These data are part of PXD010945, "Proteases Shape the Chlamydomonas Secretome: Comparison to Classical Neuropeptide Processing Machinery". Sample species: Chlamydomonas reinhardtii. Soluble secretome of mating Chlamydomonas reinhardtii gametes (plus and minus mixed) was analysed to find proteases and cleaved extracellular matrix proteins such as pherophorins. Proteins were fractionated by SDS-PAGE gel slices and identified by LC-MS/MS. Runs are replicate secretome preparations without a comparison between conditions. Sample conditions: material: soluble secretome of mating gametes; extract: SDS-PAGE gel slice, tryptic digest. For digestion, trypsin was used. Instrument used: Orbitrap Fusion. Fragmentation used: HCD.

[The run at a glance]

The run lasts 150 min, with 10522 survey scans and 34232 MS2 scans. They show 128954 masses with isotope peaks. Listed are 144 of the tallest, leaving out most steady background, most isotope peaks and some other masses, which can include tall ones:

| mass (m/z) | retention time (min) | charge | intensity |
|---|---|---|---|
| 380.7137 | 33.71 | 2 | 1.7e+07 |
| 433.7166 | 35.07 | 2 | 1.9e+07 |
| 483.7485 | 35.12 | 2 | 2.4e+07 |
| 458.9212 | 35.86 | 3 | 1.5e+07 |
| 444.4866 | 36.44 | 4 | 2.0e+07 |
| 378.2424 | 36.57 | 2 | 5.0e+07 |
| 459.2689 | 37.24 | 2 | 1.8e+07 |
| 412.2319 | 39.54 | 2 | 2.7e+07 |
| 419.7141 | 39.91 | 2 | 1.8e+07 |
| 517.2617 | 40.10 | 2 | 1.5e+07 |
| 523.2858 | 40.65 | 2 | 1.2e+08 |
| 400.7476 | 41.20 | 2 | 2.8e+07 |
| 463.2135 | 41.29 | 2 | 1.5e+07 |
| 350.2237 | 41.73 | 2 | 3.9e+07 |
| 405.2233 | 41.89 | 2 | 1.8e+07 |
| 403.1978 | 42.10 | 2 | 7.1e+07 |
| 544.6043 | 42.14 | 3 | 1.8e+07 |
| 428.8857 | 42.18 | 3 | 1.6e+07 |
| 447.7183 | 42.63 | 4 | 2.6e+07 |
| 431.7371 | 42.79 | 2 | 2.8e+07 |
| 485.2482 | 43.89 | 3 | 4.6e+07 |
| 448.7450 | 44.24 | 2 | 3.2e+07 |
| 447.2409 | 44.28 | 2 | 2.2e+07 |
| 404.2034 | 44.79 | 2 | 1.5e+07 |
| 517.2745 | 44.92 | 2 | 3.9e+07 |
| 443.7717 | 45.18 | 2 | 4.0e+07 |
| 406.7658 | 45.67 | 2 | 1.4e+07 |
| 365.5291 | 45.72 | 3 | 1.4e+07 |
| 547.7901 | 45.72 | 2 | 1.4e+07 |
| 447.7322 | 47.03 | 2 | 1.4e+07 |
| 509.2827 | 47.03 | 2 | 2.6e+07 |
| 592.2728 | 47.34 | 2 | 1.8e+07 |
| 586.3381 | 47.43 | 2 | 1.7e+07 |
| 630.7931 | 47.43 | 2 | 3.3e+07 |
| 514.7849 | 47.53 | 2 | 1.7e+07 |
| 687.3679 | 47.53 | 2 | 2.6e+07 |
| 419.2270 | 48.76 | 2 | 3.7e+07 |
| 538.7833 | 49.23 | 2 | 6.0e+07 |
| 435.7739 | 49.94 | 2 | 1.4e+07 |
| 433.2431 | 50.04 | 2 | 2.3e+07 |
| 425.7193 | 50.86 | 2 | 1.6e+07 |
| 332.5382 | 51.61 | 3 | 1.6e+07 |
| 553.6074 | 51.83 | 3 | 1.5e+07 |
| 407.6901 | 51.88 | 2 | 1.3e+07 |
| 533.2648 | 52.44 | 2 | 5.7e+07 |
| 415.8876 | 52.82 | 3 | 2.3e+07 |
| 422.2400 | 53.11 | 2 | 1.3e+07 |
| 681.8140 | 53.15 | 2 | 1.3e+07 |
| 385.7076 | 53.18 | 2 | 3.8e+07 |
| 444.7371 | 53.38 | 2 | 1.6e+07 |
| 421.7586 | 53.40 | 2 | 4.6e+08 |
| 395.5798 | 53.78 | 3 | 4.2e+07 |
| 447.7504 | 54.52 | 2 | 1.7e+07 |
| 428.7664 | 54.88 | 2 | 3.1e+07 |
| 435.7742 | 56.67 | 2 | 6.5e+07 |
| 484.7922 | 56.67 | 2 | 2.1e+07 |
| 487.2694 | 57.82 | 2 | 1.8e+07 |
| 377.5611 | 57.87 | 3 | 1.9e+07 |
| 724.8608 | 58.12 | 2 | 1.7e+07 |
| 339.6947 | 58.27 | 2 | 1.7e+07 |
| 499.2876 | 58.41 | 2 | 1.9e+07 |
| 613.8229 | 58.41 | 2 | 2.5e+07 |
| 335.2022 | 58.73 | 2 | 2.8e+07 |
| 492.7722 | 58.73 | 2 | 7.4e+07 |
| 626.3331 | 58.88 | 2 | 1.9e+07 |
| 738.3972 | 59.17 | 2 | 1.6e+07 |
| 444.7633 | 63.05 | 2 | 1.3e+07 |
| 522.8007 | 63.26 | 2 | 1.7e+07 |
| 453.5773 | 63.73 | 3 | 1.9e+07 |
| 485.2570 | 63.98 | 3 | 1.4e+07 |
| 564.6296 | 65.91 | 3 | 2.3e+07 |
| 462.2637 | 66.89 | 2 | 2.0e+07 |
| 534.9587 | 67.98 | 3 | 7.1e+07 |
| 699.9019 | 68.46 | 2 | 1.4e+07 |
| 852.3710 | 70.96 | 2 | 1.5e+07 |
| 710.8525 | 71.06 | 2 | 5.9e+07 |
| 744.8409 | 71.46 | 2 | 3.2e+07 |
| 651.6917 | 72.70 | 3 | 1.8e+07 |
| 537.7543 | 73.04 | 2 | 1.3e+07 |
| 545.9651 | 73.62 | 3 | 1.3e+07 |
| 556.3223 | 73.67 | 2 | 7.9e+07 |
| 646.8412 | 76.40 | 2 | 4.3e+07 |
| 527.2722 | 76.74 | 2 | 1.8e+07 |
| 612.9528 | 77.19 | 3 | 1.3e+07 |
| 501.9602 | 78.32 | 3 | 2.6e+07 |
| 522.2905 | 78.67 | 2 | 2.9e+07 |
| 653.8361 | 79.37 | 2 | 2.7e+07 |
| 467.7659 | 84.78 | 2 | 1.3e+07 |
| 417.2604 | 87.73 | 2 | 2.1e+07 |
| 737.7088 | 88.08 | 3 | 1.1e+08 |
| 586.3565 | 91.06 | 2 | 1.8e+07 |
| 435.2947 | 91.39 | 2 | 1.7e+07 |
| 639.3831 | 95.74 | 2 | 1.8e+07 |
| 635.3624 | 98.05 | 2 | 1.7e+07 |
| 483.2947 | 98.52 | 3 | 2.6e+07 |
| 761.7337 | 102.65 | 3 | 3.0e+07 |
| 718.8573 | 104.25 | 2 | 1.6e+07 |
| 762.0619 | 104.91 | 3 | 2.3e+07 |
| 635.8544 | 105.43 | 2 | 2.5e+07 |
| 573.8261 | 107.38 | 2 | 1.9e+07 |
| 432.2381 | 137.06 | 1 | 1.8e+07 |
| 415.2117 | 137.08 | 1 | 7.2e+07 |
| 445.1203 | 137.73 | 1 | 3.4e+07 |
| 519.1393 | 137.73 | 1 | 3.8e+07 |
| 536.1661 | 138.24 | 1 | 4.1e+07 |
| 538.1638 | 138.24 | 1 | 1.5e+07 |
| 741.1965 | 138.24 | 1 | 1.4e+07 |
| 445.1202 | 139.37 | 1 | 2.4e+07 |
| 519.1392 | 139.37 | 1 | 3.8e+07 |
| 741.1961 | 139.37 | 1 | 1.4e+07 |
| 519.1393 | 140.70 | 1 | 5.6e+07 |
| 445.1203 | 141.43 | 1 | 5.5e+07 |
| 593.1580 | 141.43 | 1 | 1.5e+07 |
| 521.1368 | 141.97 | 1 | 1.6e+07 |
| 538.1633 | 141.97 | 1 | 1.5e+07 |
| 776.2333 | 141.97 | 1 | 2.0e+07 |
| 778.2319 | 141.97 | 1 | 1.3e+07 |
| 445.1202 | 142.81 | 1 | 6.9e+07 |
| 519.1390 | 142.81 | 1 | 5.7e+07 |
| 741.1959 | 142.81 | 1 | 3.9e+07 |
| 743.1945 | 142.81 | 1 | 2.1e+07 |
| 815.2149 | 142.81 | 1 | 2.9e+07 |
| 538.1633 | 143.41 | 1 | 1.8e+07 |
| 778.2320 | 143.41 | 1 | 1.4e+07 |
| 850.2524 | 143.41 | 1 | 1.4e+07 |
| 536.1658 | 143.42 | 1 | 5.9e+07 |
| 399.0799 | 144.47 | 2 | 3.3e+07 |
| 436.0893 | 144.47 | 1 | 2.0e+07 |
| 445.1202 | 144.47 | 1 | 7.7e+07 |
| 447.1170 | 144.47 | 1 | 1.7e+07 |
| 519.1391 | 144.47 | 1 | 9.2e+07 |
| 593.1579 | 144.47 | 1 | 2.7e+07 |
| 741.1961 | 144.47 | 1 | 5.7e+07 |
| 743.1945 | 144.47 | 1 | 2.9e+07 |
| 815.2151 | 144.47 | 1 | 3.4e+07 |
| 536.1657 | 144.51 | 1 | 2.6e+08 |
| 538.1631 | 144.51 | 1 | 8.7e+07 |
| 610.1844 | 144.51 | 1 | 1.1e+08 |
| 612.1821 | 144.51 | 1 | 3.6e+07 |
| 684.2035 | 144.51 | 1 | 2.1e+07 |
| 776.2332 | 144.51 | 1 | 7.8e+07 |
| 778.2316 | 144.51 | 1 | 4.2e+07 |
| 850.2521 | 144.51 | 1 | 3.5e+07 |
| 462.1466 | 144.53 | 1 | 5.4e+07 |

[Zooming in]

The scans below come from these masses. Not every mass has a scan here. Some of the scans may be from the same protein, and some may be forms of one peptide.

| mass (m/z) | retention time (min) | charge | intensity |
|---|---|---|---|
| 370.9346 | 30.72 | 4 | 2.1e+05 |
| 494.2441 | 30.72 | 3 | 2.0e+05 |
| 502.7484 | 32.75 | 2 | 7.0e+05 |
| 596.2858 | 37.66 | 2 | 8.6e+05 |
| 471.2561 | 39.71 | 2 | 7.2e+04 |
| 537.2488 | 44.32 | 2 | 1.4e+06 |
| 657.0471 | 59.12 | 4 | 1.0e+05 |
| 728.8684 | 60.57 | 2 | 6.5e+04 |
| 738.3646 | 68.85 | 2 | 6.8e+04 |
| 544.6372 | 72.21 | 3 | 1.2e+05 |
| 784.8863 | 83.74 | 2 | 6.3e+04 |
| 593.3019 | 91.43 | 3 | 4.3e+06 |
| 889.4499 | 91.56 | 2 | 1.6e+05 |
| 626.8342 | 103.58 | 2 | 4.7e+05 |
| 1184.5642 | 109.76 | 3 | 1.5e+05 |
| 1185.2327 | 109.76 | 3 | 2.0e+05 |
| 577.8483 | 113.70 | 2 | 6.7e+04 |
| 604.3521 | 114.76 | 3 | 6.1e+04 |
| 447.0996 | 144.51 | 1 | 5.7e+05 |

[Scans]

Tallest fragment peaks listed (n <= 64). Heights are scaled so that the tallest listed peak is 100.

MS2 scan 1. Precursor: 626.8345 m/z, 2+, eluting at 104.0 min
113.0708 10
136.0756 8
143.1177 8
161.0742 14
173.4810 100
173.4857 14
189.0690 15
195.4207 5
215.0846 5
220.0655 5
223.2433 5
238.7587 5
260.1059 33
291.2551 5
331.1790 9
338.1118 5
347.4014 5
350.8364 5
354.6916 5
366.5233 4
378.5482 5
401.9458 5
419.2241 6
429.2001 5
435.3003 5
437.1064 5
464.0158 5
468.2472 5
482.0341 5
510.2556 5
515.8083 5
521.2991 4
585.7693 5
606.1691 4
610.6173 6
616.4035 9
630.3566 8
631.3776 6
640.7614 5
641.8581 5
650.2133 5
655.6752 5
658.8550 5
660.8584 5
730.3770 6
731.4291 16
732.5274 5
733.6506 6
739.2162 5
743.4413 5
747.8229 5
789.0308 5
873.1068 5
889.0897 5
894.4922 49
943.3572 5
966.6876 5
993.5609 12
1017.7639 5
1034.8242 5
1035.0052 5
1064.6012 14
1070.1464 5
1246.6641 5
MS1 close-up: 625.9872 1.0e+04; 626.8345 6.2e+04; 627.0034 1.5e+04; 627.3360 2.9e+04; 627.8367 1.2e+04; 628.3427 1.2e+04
Assignment: GMAVYDVLASVK
Conf.: 0.90
Source protein: Uncharacterized protein (CHLRE_03g207700v5, A8IX41)
Fragment assignments:
113.0708 10 ?
136.0756 8 immonium Y
143.1177 8 ?
161.0742 14 a2+
173.4810 100 ?
173.4857 14 ?
189.0690 15 b2+
195.4207 5 ?
215.0846 5 ?
220.0655 5 ?
223.2433 5 ?
238.7587 5 ?
260.1059 33 b3+
291.2551 5 ?
331.1790 9 ?
338.1118 5 ?
347.4014 5 ?
350.8364 5 ?
354.6916 5 ?
366.5233 4 ?
378.5482 5 ?
401.9458 5 ?
419.2241 6 ?
429.2001 5 ?
435.3003 5 ?
437.1064 5 ?
464.0158 5 ?
468.2472 5 ?
482.0341 5 ?
510.2556 5 ?
515.8083 5 ?
521.2991 4 ?
585.7693 5 ?
606.1691 4 ?
610.6173 6 ?
616.4035 9 y6+
630.3566 8 ?
631.3776 6 ?
640.7614 5 ?
641.8581 5 ?
650.2133 5 ?
655.6752 5 ?
658.8550 5 ?
660.8584 5 ?
730.3770 6 ?
731.4291 16 y7+
732.5274 5 ?
733.6506 6 ?
739.2162 5 ?
743.4413 5 ?
747.8229 5 ?
789.0308 5 ?
873.1068 5 ?
889.0897 5 ?
894.4922 49 y8+
943.3572 5 ?
966.6876 5 ?
993.5609 12 y9+
1017.7639 5 ?
1034.8242 5 ?
1035.0052 5 ?
1064.6012 14 y10+
1070.1464 5 ?
1246.6641 5 ?

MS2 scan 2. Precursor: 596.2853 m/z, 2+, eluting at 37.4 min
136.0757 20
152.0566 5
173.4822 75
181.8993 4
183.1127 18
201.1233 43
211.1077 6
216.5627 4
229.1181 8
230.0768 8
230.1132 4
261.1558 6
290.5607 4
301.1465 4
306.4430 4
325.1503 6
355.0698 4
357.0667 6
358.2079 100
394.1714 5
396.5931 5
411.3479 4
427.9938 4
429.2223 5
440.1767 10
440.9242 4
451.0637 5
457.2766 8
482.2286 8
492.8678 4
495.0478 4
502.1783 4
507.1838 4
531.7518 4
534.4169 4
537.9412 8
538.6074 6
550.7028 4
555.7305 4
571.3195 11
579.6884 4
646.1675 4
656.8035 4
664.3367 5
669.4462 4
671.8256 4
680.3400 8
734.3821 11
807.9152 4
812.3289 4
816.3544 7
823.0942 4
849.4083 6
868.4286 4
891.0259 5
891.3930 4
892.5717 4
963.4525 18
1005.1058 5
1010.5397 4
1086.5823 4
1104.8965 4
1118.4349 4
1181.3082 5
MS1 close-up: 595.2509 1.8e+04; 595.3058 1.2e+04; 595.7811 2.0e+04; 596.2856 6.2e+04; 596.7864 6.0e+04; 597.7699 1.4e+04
Assignment: EVNDYNVPGGK
Conf.: 0.99
Source protein: Uncharacterized protein (CHLRE_03g207700v5, A8IX41)
Fragment assignments:
136.0757 20 immonium Y
152.0566 5 ?
173.4822 75 ?
181.8993 4 ?
183.1127 18 ?
201.1233 43 a2+
211.1077 6 b2-H2O+
216.5627 4 ?
229.1181 8 b2+
230.0768 8 int ND
230.1132 4 ?
261.1558 6 y3+
290.5607 4 ?
301.1465 4 ?
306.4430 4 ?
325.1503 6 b3-H2O+
355.0698 4 ?
357.0667 6 ?
358.2079 100 y4+
394.1714 5 ?
396.5931 5 ?
411.3479 4 ?
427.9938 4 ?
429.2223 5 ?
440.1767 10 b4-H2O+
440.9242 4 ?
451.0637 5 ?
457.2766 8 y5+
482.2286 8 y9++
492.8678 4 ?
495.0478 4 ?
502.1783 4 ?
507.1838 4 int NDYN
531.7518 4 ?
534.4169 4 ?
537.9412 8 ?
538.6074 6 ?
550.7028 4 ?
555.7305 4 ?
571.3195 11 y6+
579.6884 4 ?
646.1675 4 ?
656.8035 4 ?
664.3367 5 ?
669.4462 4 ?
671.8256 4 ?
680.3400 8 ?
734.3821 11 y7+
807.9152 4 ?
812.3289 4 ?
816.3544 7 b7-H2O+
823.0942 4 ?
849.4083 6 y8+
868.4286 4 ?
891.0259 5 ?
891.3930 4 ?
892.5717 4 ?
963.4525 18 y9+
1005.1058 5 ?
1010.5397 4 ?
1086.5823 4 ?
1104.8965 4 ?
1118.4349 4 ?
1181.3082 5 ?

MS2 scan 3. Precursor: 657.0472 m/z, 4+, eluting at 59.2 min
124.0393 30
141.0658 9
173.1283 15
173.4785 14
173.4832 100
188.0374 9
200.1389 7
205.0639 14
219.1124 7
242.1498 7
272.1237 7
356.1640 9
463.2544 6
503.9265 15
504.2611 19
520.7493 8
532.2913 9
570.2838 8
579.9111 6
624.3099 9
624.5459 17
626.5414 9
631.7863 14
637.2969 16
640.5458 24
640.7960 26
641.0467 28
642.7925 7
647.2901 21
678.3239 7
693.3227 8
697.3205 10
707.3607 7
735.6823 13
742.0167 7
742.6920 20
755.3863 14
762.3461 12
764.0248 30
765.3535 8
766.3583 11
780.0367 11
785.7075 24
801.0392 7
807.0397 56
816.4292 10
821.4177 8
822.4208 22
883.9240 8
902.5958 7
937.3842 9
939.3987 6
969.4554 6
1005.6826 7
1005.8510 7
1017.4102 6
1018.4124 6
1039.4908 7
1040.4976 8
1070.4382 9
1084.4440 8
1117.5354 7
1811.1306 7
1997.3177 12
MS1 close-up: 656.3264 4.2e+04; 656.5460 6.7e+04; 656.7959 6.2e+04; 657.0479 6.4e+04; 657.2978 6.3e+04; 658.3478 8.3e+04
Assignment: no peptide assigned

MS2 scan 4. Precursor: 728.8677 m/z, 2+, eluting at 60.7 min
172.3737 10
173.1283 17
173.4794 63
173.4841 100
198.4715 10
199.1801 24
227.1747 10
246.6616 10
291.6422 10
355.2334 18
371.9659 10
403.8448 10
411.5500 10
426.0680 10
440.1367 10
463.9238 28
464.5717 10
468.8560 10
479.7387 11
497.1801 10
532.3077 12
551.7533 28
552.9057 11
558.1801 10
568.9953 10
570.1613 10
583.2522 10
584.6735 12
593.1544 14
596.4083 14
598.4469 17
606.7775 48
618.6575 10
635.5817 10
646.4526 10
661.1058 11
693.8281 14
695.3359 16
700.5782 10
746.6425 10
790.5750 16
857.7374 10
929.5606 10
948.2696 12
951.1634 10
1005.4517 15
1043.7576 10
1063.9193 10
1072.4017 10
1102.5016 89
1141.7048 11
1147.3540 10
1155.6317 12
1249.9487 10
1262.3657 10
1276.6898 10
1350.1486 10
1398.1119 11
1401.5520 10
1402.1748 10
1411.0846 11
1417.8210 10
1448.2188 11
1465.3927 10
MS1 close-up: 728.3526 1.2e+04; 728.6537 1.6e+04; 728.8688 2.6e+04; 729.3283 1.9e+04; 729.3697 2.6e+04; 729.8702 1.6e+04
Assignment: LLQPGGDLTEEER
Conf.: 0.90
Source protein: Uncharacterized protein (CHLRE_03g151000v5, A8J2N4)
Fragment assignments:
172.3737 10 ?
173.1283 17 ?
173.4794 63 ?
173.4841 100 ?
198.4715 10 ?
199.1801 24 a2+
227.1747 10 b2+
246.6616 10 ?
291.6422 10 ?
355.2334 18 b3+
371.9659 10 ?
403.8448 10 ?
411.5500 10 ?
426.0680 10 ?
440.1367 10 ?
463.9238 28 ?
464.5717 10 ?
468.8560 10 ?
479.7387 11 ?
497.1801 10 ?
532.3077 12 ?
551.7533 28 y10++
552.9057 11 ?
558.1801 10 ?
568.9953 10 ?
570.1613 10 ?
583.2522 10 ?
584.6735 12 ?
593.1544 14 ?
596.4083 14 ?
598.4469 17 ?
606.7775 48 y11-H2O++
618.6575 10 ?
635.5817 10 ?
646.4526 10 ?
661.1058 11 ?
693.8281 14 ?
695.3359 16 ?
700.5782 10 ?
746.6425 10 ?
790.5750 16 ?
857.7374 10 ?
929.5606 10 ?
948.2696 12 ?
951.1634 10 ?
1005.4517 15 y9+
1043.7576 10 ?
1063.9193 10 ?
1072.4017 10 ?
1102.5016 89 y10+
1141.7048 11 ?
1147.3540 10 ?
1155.6317 12 ?
1249.9487 10 ?
1262.3657 10 ?
1276.6898 10 ?
1350.1486 10 ?
1398.1119 11 ?
1401.5520 10 ?
1402.1748 10 ?
1411.0846 11 ?
1417.8210 10 ?
1448.2188 11 ?
1465.3927 10 ?

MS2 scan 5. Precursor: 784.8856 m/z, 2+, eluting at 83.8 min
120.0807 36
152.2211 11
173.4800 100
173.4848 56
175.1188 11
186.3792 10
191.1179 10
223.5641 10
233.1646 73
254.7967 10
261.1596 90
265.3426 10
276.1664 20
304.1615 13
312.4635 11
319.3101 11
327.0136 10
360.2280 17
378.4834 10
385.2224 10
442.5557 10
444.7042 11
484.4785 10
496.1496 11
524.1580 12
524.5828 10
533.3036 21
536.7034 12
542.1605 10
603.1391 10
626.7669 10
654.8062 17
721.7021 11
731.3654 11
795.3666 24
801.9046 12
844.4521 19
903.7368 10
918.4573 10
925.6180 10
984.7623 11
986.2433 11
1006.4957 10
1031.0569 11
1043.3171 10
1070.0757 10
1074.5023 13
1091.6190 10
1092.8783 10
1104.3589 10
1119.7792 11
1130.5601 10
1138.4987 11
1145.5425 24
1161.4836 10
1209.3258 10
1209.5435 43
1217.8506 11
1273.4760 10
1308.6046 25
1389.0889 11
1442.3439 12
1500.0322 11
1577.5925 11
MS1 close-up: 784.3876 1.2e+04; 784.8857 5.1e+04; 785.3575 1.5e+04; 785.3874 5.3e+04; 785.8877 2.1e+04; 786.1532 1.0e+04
Assignment: FLVADDIM[+15.9949]DGSITR
Conf.: 0.99
Source protein: Uncharacterized protein (CHLRE_03g207700v5, A8IX41)
Fragment assignments:
120.0807 36 immonium F
152.2211 11 ?
173.4800 100 ?
173.4848 56 ?
175.1188 11 y1+
186.3792 10 ?
191.1179 10 ?
223.5641 10 ?
233.1646 73 a2+
254.7967 10 ?
261.1596 90 b2+
265.3426 10 ?
276.1664 20 y2+
304.1615 13 ?
312.4635 11 ?
319.3101 11 ?
327.0136 10 ?
360.2280 17 b3+
378.4834 10 ?
385.2224 10 ?
442.5557 10 ?
444.7042 11 ?
484.4785 10 ?
496.1496 11 ?
524.1580 12 ?
524.5828 10 ?
533.3036 21 y5+
536.7034 12 ?
542.1605 10 ?
603.1391 10 ?
626.7669 10 ?
654.8062 17 y12++
721.7021 11 ?
731.3654 11 y7-CH4SO+
795.3666 24 y7+
801.9046 12 ?
844.4521 19 y8-CH4SO+
903.7368 10 ?
918.4573 10 ?
925.6180 10 ?
984.7623 11 ?
986.2433 11 ?
1006.4957 10 ?
1031.0569 11 ?
1043.3171 10 ?
1070.0757 10 ?
1074.5023 13 y10-CH4SO+
1091.6190 10 ?
1092.8783 10 ?
1104.3589 10 ?
1119.7792 11 ?
1130.5601 10 ?
1138.4987 11 y10+
1145.5425 24 y11-CH4SO+
1161.4836 10 ?
1209.3258 10 ?
1209.5435 43 y11+
1217.8506 11 ?
1273.4760 10 ?
1308.6046 25 y12+
1389.0889 11 ?
1442.3439 12 ?
1500.0322 11 ?
1577.5925 11 ?

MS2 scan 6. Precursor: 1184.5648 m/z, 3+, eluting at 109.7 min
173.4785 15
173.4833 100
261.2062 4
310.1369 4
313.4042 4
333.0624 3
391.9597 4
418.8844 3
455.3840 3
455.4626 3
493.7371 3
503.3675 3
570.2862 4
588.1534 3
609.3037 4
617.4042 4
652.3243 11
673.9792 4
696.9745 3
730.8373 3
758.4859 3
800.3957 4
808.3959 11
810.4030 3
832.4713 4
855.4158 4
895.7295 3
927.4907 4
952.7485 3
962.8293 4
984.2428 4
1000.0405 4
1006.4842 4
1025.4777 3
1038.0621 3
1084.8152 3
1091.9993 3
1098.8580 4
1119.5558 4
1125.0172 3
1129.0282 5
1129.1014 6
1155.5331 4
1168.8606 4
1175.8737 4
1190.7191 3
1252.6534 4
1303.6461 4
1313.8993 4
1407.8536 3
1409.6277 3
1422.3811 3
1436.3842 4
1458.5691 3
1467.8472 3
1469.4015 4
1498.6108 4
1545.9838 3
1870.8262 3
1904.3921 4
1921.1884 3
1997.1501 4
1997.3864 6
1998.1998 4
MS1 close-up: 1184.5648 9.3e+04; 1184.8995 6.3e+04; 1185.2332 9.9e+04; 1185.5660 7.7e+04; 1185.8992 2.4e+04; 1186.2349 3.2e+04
Assignment: VYETLRDELLNDDC[+57.0215]LSPAGSPQAQAAQEWFK
Conf.: 0.60
Source protein: Uncharacterized protein (CHLRE_03g207700v5, A8IX41), if the peptide is right
Fragment assignments:
173.4785 15 ?
173.4833 100 ?
261.2062 4 ?
310.1369 4 ?
313.4042 4 ?
333.0624 3 ?
391.9597 4 ?
418.8844 3 ?
455.3840 3 ?
455.4626 3 ?
493.7371 3 ?
503.3675 3 ?
570.2862 4 ?
588.1534 3 ?
609.3037 4 y4+
617.4042 4 ?
652.3243 11 y11++
673.9792 4 ?
696.9745 3 ?
730.8373 3 ?
758.4859 3 ?
800.3957 4 ?
808.3959 11 y6+
810.4030 3 ?
832.4713 4 ?
855.4158 4 ?
895.7295 3 ?
927.4907 4 ?
952.7485 3 ?
962.8293 4 ?
984.2428 4 ?
1000.0405 4 ?
1006.4842 4 b8+
1025.4777 3 ?
1038.0621 3 ?
1084.8152 3 ?
1091.9993 3 ?
1098.8580 4 ?
1119.5558 4 b9+
1125.0172 3 b20++
1129.0282 5 ?
1129.1014 6 ?
1155.5331 4 ?
1168.8606 4 ?
1175.8737 4 ?
1190.7191 3 ?
1252.6534 4 ?
1303.6461 4 y11+
1313.8993 4 ?
1407.8536 3 ?
1409.6277 3 ?
1422.3811 3 ?
1436.3842 4 ?
1458.5691 3 ?
1467.8472 3 ?
1469.4015 4 ?
1498.6108 4 ?
1545.9838 3 ?
1870.8262 3 ?
1904.3921 4 ?
1921.1884 3 ?
1997.1501 4 ?
1997.3864 6 ?
1998.1998 4 ?

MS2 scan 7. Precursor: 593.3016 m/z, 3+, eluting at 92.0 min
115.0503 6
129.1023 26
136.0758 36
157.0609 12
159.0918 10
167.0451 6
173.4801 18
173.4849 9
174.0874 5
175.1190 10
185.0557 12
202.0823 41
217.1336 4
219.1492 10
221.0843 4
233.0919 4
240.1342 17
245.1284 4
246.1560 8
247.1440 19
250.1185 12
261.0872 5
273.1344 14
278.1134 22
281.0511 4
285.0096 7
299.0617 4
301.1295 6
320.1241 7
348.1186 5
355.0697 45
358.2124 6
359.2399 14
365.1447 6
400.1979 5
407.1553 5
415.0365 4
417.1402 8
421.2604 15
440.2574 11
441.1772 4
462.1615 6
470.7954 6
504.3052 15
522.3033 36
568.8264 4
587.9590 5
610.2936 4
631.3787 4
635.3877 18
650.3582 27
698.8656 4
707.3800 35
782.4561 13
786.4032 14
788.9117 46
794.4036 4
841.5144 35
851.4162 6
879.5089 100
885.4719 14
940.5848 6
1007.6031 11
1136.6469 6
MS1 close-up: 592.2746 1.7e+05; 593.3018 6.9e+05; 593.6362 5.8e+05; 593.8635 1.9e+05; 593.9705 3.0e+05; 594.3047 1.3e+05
Assignment: SNYNYEKPFLYLAR
Conf.: 0.99
Source protein: GTP-binding nuclear protein (CHLRE_03g191050v5, A8IRX5)
Fragment assignments:
115.0503 6 ?
129.1023 26 ?
136.0758 36 immonium Y
157.0609 12 ?
159.0918 10 ?
167.0451 6 ?
173.4801 18 ?
173.4849 9 ?
174.0874 5 a2+
175.1190 10 y1+
185.0557 12 b2-NH3+
202.0823 41 b2+
217.1336 4 int PF-CO
219.1492 10 ?
221.0843 4 ?
233.0919 4 ?
240.1342 17 ?
245.1284 4 int PF
246.1560 8 y2+
247.1440 19 ?
250.1185 12 int NY-CO
261.0872 5 ?
273.1344 14 ?
278.1134 22 int NY
281.0511 4 ?
285.0096 7 ?
299.0617 4 ?
301.1295 6 ?
320.1241 7 ?
348.1186 5 b3-NH3+
355.0697 45 ?
358.2124 6 int PFL
359.2399 14 y3+
365.1447 6 b3+
400.1979 5 ?
407.1553 5 int NYE
415.0365 4 ?
417.1402 8 ?
421.2604 15 ?
440.2574 11 y7++
441.1772 4 int YNY
462.1615 6 b4-NH3+
470.7954 6 ?
504.3052 15 y8++
522.3033 36 y4+
568.8264 4 y9++
587.9590 5 ?
610.2936 4 ?
631.3787 4 ?
635.3877 18 y5+
650.3582 27 y10++
698.8656 4 y11-NH3++
707.3800 35 y11++
782.4561 13 y6+
786.4032 14 ?
788.9117 46 y12++
794.4036 4 ?
841.5144 35 ?
851.4162 6 ?
879.5089 100 y7+
885.4719 14 ?
940.5848 6 ?
1007.6031 11 y8+
1136.6469 6 y9+

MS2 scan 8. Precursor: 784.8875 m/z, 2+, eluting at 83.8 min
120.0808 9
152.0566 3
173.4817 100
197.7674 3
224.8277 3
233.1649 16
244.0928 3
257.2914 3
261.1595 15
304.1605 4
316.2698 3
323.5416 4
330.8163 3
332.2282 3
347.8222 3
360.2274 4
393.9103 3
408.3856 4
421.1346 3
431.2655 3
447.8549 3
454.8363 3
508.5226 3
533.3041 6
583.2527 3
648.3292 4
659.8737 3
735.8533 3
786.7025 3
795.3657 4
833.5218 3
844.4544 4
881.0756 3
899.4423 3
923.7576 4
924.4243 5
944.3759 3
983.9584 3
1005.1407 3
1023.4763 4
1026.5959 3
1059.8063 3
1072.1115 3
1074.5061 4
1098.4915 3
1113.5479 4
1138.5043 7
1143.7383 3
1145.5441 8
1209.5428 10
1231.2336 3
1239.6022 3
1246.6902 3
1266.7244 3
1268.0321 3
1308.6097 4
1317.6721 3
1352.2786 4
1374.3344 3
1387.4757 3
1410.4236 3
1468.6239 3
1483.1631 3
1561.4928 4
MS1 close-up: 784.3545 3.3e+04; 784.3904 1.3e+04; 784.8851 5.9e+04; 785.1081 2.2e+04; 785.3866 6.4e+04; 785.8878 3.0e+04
The same precursor as scan 5 and at about the same time. Shared peaks include that scan's b2+, b3+, y5+, y7+, y10+, y11+ and y12+.
Assignment: FLVADDIM[+15.9949]DGSITR
Conf.: 0.99
Source protein: Uncharacterized protein (CHLRE_03g207700v5, A8IX41)
Fragment assignments:
120.0808 9 immonium F
152.0566 3 ?
173.4817 100 ?
197.7674 3 ?
224.8277 3 ?
233.1649 16 a2+
244.0928 3 ?
257.2914 3 ?
261.1595 15 b2+
304.1605 4 ?
316.2698 3 ?
323.5416 4 ?
330.8163 3 ?
332.2282 3 ?
347.8222 3 ?
360.2274 4 b3+
393.9103 3 ?
408.3856 4 ?
421.1346 3 ?
431.2655 3 b4+
447.8549 3 ?
454.8363 3 ?
508.5226 3 ?
533.3041 6 y5+
583.2527 3 ?
648.3292 4 y6+
659.8737 3 ?
735.8533 3 ?
786.7025 3 ?
795.3657 4 y7+
833.5218 3 ?
844.4544 4 y8-CH4SO+
881.0756 3 ?
899.4423 3 ?
923.7576 4 ?
924.4243 5 ?
944.3759 3 ?
983.9584 3 ?
1005.1407 3 ?
1023.4763 4 y9+
1026.5959 3 ?
1059.8063 3 ?
1072.1115 3 ?
1074.5061 4 y10-CH4SO+
1098.4915 3 ?
1113.5479 4 ?
1138.5043 7 y10+
1143.7383 3 ?
1145.5441 8 y11-CH4SO+
1209.5428 10 y11+
1231.2336 3 ?
1239.6022 3 ?
1246.6902 3 ?
1266.7244 3 ?
1268.0321 3 ?
1308.6097 4 y12+
1317.6721 3 ?
1352.2786 4 ?
1374.3344 3 ?
1387.4757 3 ?
1410.4236 3 ?
1468.6239 3 ?
1483.1631 3 ?
1561.4928 4 ?

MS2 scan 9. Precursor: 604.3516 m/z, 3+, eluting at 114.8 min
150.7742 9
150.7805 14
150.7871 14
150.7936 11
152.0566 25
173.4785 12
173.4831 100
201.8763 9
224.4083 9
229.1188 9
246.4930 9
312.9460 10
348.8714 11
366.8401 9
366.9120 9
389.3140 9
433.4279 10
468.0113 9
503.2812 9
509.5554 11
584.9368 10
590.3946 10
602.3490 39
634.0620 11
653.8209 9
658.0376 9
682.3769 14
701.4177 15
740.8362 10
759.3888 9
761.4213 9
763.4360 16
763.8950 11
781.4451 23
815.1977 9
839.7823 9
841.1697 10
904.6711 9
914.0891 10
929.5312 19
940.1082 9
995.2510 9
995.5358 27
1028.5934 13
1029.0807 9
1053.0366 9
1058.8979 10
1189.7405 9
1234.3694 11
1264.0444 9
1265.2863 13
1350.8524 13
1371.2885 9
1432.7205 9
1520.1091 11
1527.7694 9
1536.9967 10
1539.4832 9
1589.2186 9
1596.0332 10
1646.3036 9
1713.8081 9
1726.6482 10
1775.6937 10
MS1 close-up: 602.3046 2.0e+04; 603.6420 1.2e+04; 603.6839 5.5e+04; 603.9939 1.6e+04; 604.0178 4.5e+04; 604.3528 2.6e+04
Assignment: no reliable match
A peptide near this m/z would explain some peaks: VPTPTVSVVDLVVQVEK, charge 3, m/z 603.68; its peaks: 503.28: y4+, 602.35: y5+, 682.38: b7+, 701.42: y6+, 781.45: b8+, 929.53: y8+, 995.54: b10+, 1028.59: y9+

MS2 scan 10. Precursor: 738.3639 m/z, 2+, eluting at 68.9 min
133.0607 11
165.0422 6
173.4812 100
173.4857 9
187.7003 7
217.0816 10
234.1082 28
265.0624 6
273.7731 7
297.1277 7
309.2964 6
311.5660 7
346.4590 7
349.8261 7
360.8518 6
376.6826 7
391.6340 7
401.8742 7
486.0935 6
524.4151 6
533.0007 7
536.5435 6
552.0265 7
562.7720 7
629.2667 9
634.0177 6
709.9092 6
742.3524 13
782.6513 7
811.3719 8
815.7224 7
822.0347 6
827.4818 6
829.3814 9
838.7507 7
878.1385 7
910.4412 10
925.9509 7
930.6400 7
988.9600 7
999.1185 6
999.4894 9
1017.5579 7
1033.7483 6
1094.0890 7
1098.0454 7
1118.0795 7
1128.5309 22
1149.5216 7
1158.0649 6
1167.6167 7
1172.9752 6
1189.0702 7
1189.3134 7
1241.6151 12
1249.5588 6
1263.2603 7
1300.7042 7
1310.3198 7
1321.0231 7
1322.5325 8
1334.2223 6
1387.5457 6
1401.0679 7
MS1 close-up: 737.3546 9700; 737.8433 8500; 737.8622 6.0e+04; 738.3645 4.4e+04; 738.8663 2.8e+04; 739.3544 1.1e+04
Assignment: unidentified

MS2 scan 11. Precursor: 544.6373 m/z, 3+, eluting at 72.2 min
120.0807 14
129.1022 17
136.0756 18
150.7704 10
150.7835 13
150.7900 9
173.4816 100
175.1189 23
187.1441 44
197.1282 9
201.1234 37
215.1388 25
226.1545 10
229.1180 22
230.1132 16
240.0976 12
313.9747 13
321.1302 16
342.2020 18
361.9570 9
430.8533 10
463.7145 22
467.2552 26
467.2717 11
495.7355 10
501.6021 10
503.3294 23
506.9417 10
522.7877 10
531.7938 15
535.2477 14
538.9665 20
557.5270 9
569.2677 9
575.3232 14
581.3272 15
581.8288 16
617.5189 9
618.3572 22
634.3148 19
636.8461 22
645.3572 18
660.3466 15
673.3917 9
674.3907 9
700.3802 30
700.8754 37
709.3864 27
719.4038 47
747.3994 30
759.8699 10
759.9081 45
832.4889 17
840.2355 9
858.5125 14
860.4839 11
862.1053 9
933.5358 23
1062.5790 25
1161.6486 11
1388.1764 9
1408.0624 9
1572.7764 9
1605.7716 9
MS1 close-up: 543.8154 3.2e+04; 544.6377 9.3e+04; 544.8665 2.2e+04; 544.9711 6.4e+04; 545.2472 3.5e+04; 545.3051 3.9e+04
Assignment: LTQQVETLTDSLKR
Conf.: 0.99
Source protein: GrpE protein homolog (CHLRE_08g370450v5, A8JES1)
Fragment assignments:
120.0807 14 ?
129.1022 17 ?
136.0756 18 ?
150.7704 10 ?
150.7835 13 ?
150.7900 9 ?
173.4816 100 ?
175.1189 23 y1+
187.1441 44 a2+
197.1282 9 b2-H2O+
201.1234 37 int SL
215.1388 25 b2+
226.1545 10 ?
229.1180 22 int VE
230.1132 16 int TQ
240.0976 12 ?
313.9747 13 ?
321.1302 16 ?
342.2020 18 ?
361.9570 9 ?
430.8533 10 ?
463.7145 22 ?
467.2552 26 ?
467.2717 11 y8++
495.7355 10 ?
501.6021 10 ?
503.3294 23 y4+
506.9417 10 y13+++
522.7877 10 y9-H2O++
531.7938 15 y9++
535.2477 14 ?
538.9665 20 precursor-NH3+++
557.5270 9 ?
569.2677 9 ?
575.3232 14 ?
581.3272 15 y10++
581.8288 16 y10++ 13C
617.5189 9 ?
618.3572 22 y5+
634.3148 19 ?
636.8461 22 y11-NH3++
645.3572 18 y11++
660.3466 15 ?
673.3917 9 ?
674.3907 9 ?
700.3802 30 y12-H2O++
700.8754 37 y12-NH3++
709.3864 27 y12++
719.4038 47 y6+
747.3994 30 ?
759.8699 10 ?
759.9081 45 y13++
832.4889 17 y7+
840.2355 9 ?
858.5125 14 ?
860.4839 11 ?
862.1053 9 ?
933.5358 23 y8+
1062.5790 25 y9+
1161.6486 11 y10+
1388.1764 9 ?
1408.0624 9 ?
1572.7764 9 ?
1605.7716 9 ?

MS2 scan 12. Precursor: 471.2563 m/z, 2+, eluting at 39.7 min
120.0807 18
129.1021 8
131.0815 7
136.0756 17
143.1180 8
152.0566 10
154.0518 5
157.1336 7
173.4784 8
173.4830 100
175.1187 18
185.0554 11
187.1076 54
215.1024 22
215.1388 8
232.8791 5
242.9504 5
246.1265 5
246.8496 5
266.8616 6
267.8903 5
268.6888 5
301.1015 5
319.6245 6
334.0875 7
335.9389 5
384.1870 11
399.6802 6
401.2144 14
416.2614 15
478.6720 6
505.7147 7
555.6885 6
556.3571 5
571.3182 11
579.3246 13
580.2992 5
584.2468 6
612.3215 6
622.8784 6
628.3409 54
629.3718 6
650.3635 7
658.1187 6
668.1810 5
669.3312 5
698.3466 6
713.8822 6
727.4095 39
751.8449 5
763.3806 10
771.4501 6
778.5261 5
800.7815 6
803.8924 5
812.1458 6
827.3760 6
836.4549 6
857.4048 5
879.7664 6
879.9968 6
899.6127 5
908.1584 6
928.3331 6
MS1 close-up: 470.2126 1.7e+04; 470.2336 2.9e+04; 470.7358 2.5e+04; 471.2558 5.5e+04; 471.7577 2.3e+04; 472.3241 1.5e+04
Assignment: DVVGVAPER
Conf.: 0.99
Source protein: Alanine--tRNA ligase (CHLRE_08g368900v5, A0A2K3DH31)
Fragment assignments:
120.0807 18 ?
129.1021 8 ?
131.0815 7 ?
136.0756 17 ?
143.1180 8 ?
152.0566 10 ?
154.0518 5 ?
157.1336 7 ?
173.4784 8 ?
173.4830 100 ?
175.1187 18 y1+
185.0554 11 ?
187.1076 54 a2+
215.1024 22 b2+
215.1388 8 ?
232.8791 5 ?
242.9504 5 ?
246.1265 5 ?
246.8496 5 ?
266.8616 6 ?
267.8903 5 ?
268.6888 5 ?
301.1015 5 ?
319.6245 6 ?
334.0875 7 ?
335.9389 5 ?
384.1870 11 y3-NH3+
399.6802 6 ?
401.2144 14 y3+
416.2614 15 ?
478.6720 6 ?
505.7147 7 ?
555.6885 6 ?
556.3571 5 ?
571.3182 11 y5+
579.3246 13 ?
580.2992 5 ?
584.2468 6 ?
612.3215 6 ?
622.8784 6 ?
628.3409 54 y6+
629.3718 6 ?
650.3635 7 ?
658.1187 6 ?
668.1810 5 ?
669.3312 5 ?
698.3466 6 ?
713.8822 6 ?
727.4095 39 y7+
751.8449 5 ?
763.3806 10 ?
771.4501 6 ?
778.5261 5 ?
800.7815 6 ?
803.8924 5 ?
812.1458 6 ?
827.3760 6 ?
836.4549 6 ?
857.4048 5 ?
879.7664 6 ?
879.9968 6 ?
899.6127 5 ?
908.1584 6 ?
928.3331 6 ?

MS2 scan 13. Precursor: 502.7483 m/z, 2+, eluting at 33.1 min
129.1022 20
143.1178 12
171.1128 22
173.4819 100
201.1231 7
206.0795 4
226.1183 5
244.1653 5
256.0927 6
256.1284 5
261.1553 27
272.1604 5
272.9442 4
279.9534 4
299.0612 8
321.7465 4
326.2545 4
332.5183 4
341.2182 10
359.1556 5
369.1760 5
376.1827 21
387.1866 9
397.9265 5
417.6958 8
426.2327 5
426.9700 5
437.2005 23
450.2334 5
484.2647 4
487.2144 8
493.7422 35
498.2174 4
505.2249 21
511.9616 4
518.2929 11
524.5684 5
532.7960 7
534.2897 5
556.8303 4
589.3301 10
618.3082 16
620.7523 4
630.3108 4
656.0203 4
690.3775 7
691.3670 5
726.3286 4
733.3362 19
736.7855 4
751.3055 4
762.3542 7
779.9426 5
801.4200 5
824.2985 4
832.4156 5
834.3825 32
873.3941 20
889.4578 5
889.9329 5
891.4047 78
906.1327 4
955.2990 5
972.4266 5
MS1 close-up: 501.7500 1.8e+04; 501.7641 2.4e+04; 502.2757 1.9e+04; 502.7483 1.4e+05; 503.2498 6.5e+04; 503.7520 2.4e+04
Assignment: IGTDIEDNK
Conf.: 0.99
Source protein: Uncharacterized protein (CHLRE_03g207700v5, A8IX41)
Fragment assignments:
129.1022 20 y1-H2O+
143.1178 12 a2+
171.1128 22 b2+
173.4819 100 ?
201.1231 7 ?
206.0795 4 ?
226.1183 5 ?
244.1653 5 a3+
256.0927 6 ?
256.1284 5 ?
261.1553 27 y2+
272.1604 5 b3+
272.9442 4 ?
279.9534 4 ?
299.0612 8 ?
321.7465 4 ?
326.2545 4 ?
332.5183 4 ?
341.2182 10 ?
359.1556 5 y3-NH3+
369.1760 5 b4-H2O+
376.1827 21 y3+
387.1866 9 b4+
397.9265 5 ?
417.6958 8 y7++
426.2327 5 ?
426.9700 5 ?
437.2005 23 y8-H2O++
450.2334 5 ?
484.2647 4 ?
487.2144 8 y4-H2O+
493.7422 35 precursor-H2O++
498.2174 4 ?
505.2249 21 y4+
511.9616 4 ?
518.2929 11 ?
524.5684 5 ?
532.7960 7 ?
534.2897 5 ?
556.8303 4 ?
589.3301 10 ?
618.3082 16 y5+
620.7523 4 ?
630.3108 4 ?
656.0203 4 ?
690.3775 7 ?
691.3670 5 ?
726.3286 4 b7-H2O+
733.3362 19 y6+
736.7855 4 ?
751.3055 4 ?
762.3542 7 ?
779.9426 5 ?
801.4200 5 ?
824.2985 4 ?
832.4156 5 ?
834.3825 32 y7+
873.3941 20 y8-H2O+
889.4578 5 ?
889.9329 5 ?
891.4047 78 y8+
906.1327 4 ?
955.2990 5 ?
972.4266 5 ?

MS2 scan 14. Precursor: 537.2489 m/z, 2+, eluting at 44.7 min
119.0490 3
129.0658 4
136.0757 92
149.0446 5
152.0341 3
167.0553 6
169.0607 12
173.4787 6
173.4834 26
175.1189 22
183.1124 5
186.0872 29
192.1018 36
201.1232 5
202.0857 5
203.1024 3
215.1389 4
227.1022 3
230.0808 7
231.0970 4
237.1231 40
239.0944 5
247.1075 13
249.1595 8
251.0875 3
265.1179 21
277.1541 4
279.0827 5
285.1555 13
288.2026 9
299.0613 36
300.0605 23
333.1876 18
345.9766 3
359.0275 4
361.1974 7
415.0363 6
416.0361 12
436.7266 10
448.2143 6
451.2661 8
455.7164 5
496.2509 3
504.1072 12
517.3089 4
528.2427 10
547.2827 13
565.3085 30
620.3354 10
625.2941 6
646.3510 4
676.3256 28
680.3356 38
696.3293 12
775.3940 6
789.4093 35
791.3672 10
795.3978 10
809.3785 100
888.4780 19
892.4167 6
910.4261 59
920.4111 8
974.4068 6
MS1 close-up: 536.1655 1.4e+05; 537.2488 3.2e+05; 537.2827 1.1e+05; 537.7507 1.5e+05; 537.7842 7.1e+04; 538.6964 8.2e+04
Assignment: YTEDNYLR
Conf.: 0.99
Source protein: Uncharacterized protein (CHLRE_03g207700v5, A8IX41)
Fragment assignments:
119.0490 3 ?
129.0658 4 ?
136.0757 92 immonium Y
149.0446 5 ?
152.0341 3 ?
167.0553 6 ?
169.0607 12 ?
173.4787 6 ?
173.4834 26 ?
175.1189 22 y1+
183.1124 5 ?
186.0872 29 ?
192.1018 36 ?
201.1232 5 ?
202.0857 5 ?
203.1024 3 int TE-CO
215.1389 4 ?
227.1022 3 ?
230.0808 7 ?
231.0970 4 int TE
237.1231 40 a2+
239.0944 5 ?
247.1075 13 b2-H2O+
249.1595 8 int YL-CO
251.0875 3 ?
265.1179 21 b2+
277.1541 4 int YL
279.0827 5 ?
285.1555 13 ?
288.2026 9 y2+
299.0613 36 ?
300.0605 23 ?
333.1876 18 ?
345.9766 3 ?
359.0275 4 ?
361.1974 7 ?
415.0363 6 ?
416.0361 12 ?
436.7266 10 ?
448.2143 6 ?
451.2661 8 y3+
455.7164 5 y7++
496.2509 3 ?
504.1072 12 ?
517.3089 4 ?
528.2427 10 precursor-H2O++
547.2827 13 ?
565.3085 30 y4+
620.3354 10 ?
625.2941 6 ?
646.3510 4 ?
676.3256 28 ?
680.3356 38 y5+
696.3293 12 ?
775.3940 6 ?
789.4093 35 ?
791.3672 10 y6-H2O+
795.3978 10 ?
809.3785 100 y6+
888.4780 19 ?
892.4167 6 y7-H2O+
910.4261 59 y7+
920.4111 8 ?
974.4068 6 ?

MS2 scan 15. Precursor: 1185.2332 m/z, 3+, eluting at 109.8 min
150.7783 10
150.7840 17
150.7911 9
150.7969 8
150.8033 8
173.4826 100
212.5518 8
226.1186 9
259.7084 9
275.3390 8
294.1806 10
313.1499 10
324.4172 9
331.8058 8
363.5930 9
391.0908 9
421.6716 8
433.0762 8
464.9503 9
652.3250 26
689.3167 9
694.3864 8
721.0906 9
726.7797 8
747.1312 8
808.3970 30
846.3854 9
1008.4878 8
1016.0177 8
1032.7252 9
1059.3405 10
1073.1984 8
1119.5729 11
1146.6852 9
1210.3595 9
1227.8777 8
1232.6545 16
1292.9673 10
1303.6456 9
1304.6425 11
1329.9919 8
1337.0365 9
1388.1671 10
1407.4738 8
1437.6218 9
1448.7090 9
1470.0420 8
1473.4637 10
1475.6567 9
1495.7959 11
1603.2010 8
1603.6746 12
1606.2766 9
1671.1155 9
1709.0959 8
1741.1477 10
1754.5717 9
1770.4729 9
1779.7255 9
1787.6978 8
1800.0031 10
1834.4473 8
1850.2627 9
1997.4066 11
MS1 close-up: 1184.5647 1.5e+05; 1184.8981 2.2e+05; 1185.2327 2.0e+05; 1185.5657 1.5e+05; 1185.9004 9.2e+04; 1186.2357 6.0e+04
Assignment: VYETLRDELLNDDC[+57.0215]LSPAGSPQAQAAQEWFK picked at isotope +2
Conf.: 0.60
Source protein: Uncharacterized protein (CHLRE_03g207700v5, A8IX41), if the peptide is right
Fragment assignments:
150.7783 10 ?
150.7840 17 ?
150.7911 9 ?
150.7969 8 ?
150.8033 8 ?
173.4826 100 ?
212.5518 8 ?
226.1186 9 ?
259.7084 9 ?
275.3390 8 ?
294.1806 10 y2+
313.1499 10 ?
324.4172 9 ?
331.8058 8 ?
363.5930 9 ?
391.0908 9 ?
421.6716 8 ?
433.0762 8 ?
464.9503 9 ?
652.3250 26 y11++
689.3167 9 ?
694.3864 8 ?
721.0906 9 ?
726.7797 8 ?
747.1312 8 ?
808.3970 30 y6+
846.3854 9 ?
1008.4878 8 ?
1016.0177 8 ?
1032.7252 9 ?
1059.3405 10 ?
1073.1984 8 ?
1119.5729 11 b9+
1146.6852 9 ?
1210.3595 9 ?
1227.8777 8 ?
1232.6545 16 b10+
1292.9673 10 ?
1303.6456 9 y11+
1304.6425 11 y11+ 13C
1329.9919 8 ?
1337.0365 9 ?
1388.1671 10 ?
1407.4738 8 ?
1437.6218 9 ?
1448.7090 9 ?
1470.0420 8 ?
1473.4637 10 ?
1475.6567 9 ?
1495.7959 11 ?
1603.2010 8 ?
1603.6746 12 ?
1606.2766 9 ?
1671.1155 9 ?
1709.0959 8 ?
1741.1477 10 ?
1754.5717 9 ?
1770.4729 9 ?
1779.7255 9 ?
1787.6978 8 ?
1800.0031 10 ?
1834.4473 8 ?
1850.2627 9 ?
1997.4066 11 ?

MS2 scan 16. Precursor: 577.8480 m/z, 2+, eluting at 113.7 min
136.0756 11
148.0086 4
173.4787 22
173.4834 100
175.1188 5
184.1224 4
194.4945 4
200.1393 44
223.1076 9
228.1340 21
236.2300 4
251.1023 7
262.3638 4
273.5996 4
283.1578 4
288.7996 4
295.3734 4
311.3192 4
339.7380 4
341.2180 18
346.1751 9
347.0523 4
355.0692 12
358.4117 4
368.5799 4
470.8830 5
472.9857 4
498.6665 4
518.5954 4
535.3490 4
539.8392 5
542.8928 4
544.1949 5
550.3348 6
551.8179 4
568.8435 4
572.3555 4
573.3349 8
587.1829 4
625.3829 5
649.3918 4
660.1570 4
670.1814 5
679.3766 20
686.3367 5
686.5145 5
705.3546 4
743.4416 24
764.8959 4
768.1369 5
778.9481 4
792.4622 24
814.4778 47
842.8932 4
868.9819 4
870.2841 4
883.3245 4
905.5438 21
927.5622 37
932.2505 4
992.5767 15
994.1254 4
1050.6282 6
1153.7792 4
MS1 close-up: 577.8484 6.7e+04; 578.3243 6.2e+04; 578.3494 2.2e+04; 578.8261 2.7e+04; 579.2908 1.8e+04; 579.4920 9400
Assignment: NLLAGLLEGVR
Conf.: 0.99
Source protein: GrpE protein homolog (CHLRE_08g370450v5, A8JES1)
Fragment assignments:
136.0756 11 ?
148.0086 4 ?
173.4787 22 ?
173.4834 100 ?
175.1188 5 y1+
184.1224 4 ?
194.4945 4 ?
200.1393 44 a2+
223.1076 9 ?
228.1340 21 b2+
236.2300 4 ?
251.1023 7 ?
262.3638 4 ?
273.5996 4 ?
283.1578 4 ?
288.7996 4 ?
295.3734 4 ?
311.3192 4 ?
339.7380 4 ?
341.2180 18 b3+
346.1751 9 ?
347.0523 4 ?
355.0692 12 ?
358.4117 4 ?
368.5799 4 ?
470.8830 5 ?
472.9857 4 ?
498.6665 4 ?
518.5954 4 ?
535.3490 4 ?
539.8392 5 ?
542.8928 4 ?
544.1949 5 ?
550.3348 6 ?
551.8179 4 ?
568.8435 4 precursor-H2O++
572.3555 4 ?
573.3349 8 y5+
587.1829 4 ?
625.3829 5 ?
649.3918 4 ?
660.1570 4 ?
670.1814 5 ?
679.3766 20 ?
686.3367 5 ?
686.5145 5 ?
705.3546 4 ?
743.4416 24 y7+
764.8959 4 ?
768.1369 5 ?
778.9481 4 ?
792.4622 24 ?
814.4778 47 y8+
842.8932 4 ?
868.9819 4 ?
870.2841 4 ?
883.3245 4 ?
905.5438 21 ?
927.5622 37 y9+
932.2505 4 ?
992.5767 15 ?
994.1254 4 ?
1050.6282 6 ?
1153.7792 4 ?
Likely also present: YSLLEYVLR, charge 2, m/z 578.32; its peaks: 251.10: b2+, 550.33: y4+, 679.38: y5+, 792.46: y6+, 905.54: y7+, 992.58: y8+

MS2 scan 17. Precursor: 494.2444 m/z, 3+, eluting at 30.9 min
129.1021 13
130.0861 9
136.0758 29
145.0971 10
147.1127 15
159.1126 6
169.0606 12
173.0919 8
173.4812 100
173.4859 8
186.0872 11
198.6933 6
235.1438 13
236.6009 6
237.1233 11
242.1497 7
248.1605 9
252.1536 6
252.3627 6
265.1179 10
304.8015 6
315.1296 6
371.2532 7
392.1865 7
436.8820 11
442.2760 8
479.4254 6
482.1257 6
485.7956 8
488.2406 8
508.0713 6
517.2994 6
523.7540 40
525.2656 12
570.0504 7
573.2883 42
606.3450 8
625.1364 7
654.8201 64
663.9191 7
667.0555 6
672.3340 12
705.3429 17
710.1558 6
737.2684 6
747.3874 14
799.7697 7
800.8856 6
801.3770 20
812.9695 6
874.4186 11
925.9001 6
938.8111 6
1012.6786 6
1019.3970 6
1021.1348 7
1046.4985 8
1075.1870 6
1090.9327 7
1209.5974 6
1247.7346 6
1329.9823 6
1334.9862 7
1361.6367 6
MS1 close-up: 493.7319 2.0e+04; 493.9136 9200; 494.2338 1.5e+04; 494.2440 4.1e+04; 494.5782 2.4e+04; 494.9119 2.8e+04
Assignment: ATYVHDRENFTK
Conf.: 0.99
Source protein: Uncharacterized protein (CHLRE_03g207700v5, A8IX41)
Fragment assignments:
129.1021 13 y1-H2O+
130.0861 9 y1-NH3+
136.0758 29 immonium Y
145.0971 10 a2+
147.1127 15 y1+
159.1126 6 ?
169.0606 12 ?
173.0919 8 b2+
173.4812 100 ?
173.4859 8 ?
186.0872 11 ?
198.6933 6 ?
235.1438 13 ?
236.6009 6 ?
237.1233 11 ?
242.1497 7 ?
248.1605 9 y2+
252.1536 6 ?
252.3627 6 ?
265.1179 10 ?
304.8015 6 ?
315.1296 6 ?
371.2532 7 ?
392.1865 7 ?
436.8820 11 y10+++
442.2760 8 ?
479.4254 6 ?
482.1257 6 ?
485.7956 8 ?
488.2406 8 precursor-H2O+++
508.0713 6 ?
517.2994 6 ?
523.7540 40 y8++
525.2656 12 ?
570.0504 7 ?
573.2883 42 y9++
606.3450 8 ?
625.1364 7 ?
654.8201 64 y10++
663.9191 7 ?
667.0555 6 ?
672.3340 12 ?
705.3429 17 y11++
710.1558 6 ?
737.2684 6 ?
747.3874 14 ?
799.7697 7 ?
800.8856 6 ?
801.3770 20 ?
812.9695 6 ?
874.4186 11 ?
925.9001 6 ?
938.8111 6 ?
1012.6786 6 ?
1019.3970 6 ?
1021.1348 7 ?
1046.4985 8 y8+
1075.1870 6 ?
1090.9327 7 ?
1209.5974 6 ?
1247.7346 6 ?
1329.9823 6 ?
1334.9862 7 ?
1361.6367 6 ?
Likely also present: GQEFYQSK, charge 2, m/z 493.73; its peaks: 186.09: b2+, 315.13: b3+, 525.27: y4+, 672.33: y5+, 801.38: y6+

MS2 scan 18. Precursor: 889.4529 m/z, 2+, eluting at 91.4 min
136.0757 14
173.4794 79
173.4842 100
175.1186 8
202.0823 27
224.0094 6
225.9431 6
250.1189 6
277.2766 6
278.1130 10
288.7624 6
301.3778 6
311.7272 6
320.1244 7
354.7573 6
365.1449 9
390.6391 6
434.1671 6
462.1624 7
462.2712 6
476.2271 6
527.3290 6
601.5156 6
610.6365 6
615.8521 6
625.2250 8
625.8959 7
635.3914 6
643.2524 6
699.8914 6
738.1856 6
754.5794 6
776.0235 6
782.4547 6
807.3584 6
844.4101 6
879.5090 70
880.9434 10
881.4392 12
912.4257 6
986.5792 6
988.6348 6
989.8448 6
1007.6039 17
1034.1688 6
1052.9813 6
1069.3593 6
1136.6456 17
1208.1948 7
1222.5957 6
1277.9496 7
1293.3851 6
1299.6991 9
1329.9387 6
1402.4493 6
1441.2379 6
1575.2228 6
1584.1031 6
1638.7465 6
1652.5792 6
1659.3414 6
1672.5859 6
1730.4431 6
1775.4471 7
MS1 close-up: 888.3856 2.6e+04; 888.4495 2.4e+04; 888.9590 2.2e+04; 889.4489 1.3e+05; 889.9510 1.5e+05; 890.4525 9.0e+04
Same neutral mass as scan 7, at another charge. Recurring here: that scan's b2+, b3+, y1+, y5+, y6+, y7+, y8+ and y9+.
Assignment: SNYNYEKPFLYLAR
Conf.: 0.99
Source protein: GTP-binding nuclear protein (CHLRE_03g191050v5, A8IRX5)
Fragment assignments:
136.0757 14 immonium Y
173.4794 79 ?
173.4842 100 ?
175.1186 8 y1+
202.0823 27 b2+
224.0094 6 ?
225.9431 6 ?
250.1189 6 ?
277.2766 6 ?
278.1130 10 ?
288.7624 6 ?
301.3778 6 ?
311.7272 6 ?
320.1244 7 ?
354.7573 6 ?
365.1449 9 b3+
390.6391 6 ?
434.1671 6 ?
462.1624 7 b4-NH3+
462.2712 6 ?
476.2271 6 ?
527.3290 6 ?
601.5156 6 ?
610.6365 6 ?
615.8521 6 ?
625.2250 8 b5-NH3+
625.8959 7 ?
635.3914 6 y5+
643.2524 6 ?
699.8914 6 ?
738.1856 6 ?
754.5794 6 ?
776.0235 6 ?
782.4547 6 y6+
807.3584 6 ?
844.4101 6 ?
879.5090 70 y7+
880.9434 10 precursor-NH3++
881.4392 12 precursor-NH3++ 13C
912.4257 6 ?
986.5792 6 ?
988.6348 6 ?
989.8448 6 ?
1007.6039 17 y8+
1034.1688 6 ?
1052.9813 6 ?
1069.3593 6 ?
1136.6456 17 y9+
1208.1948 7 ?
1222.5957 6 ?
1277.9496 7 ?
1293.3851 6 ?
1299.6991 9 y10+
1329.9387 6 ?
1402.4493 6 ?
1441.2379 6 ?
1575.2228 6 ?
1584.1031 6 ?
1638.7465 6 ?
1652.5792 6 ?
1659.3414 6 ?
1672.5859 6 ?
1730.4431 6 ?
1775.4471 7 ?

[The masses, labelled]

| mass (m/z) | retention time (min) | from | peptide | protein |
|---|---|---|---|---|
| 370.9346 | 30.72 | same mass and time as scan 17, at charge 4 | ATYVHDRENFTK | Uncharacterized protein (A8IX41) |
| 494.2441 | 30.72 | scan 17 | ATYVHDRENFTK | Uncharacterized protein (A8IX41) |
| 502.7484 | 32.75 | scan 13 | IGTDIEDNK | Uncharacterized protein (A8IX41) |
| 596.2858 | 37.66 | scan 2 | EVNDYNVPGGK | Uncharacterized protein (A8IX41) |
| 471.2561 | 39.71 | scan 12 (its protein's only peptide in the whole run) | DVVGVAPER | Alanine--tRNA ligase (A0A2K3DH31) (rests on one peptide) |
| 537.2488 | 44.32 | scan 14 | YTEDNYLR | Uncharacterized protein (A8IX41) |
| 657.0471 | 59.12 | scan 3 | unlabelled | - |
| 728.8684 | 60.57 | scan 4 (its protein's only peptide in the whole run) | LLQPGGDLTEEER | Uncharacterized protein (A8J2N4) (rests on one peptide) |
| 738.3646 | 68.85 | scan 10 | unlabelled | - |
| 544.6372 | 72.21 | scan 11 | LTQQVETLTDSLKR | GrpE protein homolog (A8JES1) |
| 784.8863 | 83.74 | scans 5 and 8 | FLVADDIM[+15.9949]DGSITR | Uncharacterized protein (A8IX41) |
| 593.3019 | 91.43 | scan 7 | SNYNYEKPFLYLAR | GTP-binding nuclear protein (A8IRX5) |
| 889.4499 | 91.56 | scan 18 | SNYNYEKPFLYLAR | GTP-binding nuclear protein (A8IRX5) |
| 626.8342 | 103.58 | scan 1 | GMAVYDVLASVK | Uncharacterized protein (A8IX41) |
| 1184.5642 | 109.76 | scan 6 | VYETLRDELLNDDC[+57.0215]LSPAGSPQAQAAQEWFK (uncertain) | Uncharacterized protein (A8IX41), if the peptide is right |
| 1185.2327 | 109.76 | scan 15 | VYETLRDELLNDDC[+57.0215]LSPAGSPQAQAAQEWFK picked at isotope +2 (uncertain) | Uncharacterized protein (A8IX41), if the peptide is right |
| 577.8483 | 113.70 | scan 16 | NLLAGLLEGVR | GrpE protein homolog (A8JES1) |
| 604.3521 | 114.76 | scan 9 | unlabelled | - |
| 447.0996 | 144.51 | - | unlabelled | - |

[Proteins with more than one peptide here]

- Scans 1, 2, 5, 8, 13, 14 and 17: 6 peptides of Uncharacterized protein (CHLRE_03g207700v5, A8IX41). These scans cover residues 12-23, 55-65, 69-80, 107-120, 196-203 and 266-274 of its 360 residues. Scans 6 and 15 may belong here too.
- Scans 11 and 16: 2 peptides of GrpE protein homolog (CHLRE_08g370450v5, A8JES1). These scans cover residues 104-117 and 180-190 of its 264 residues.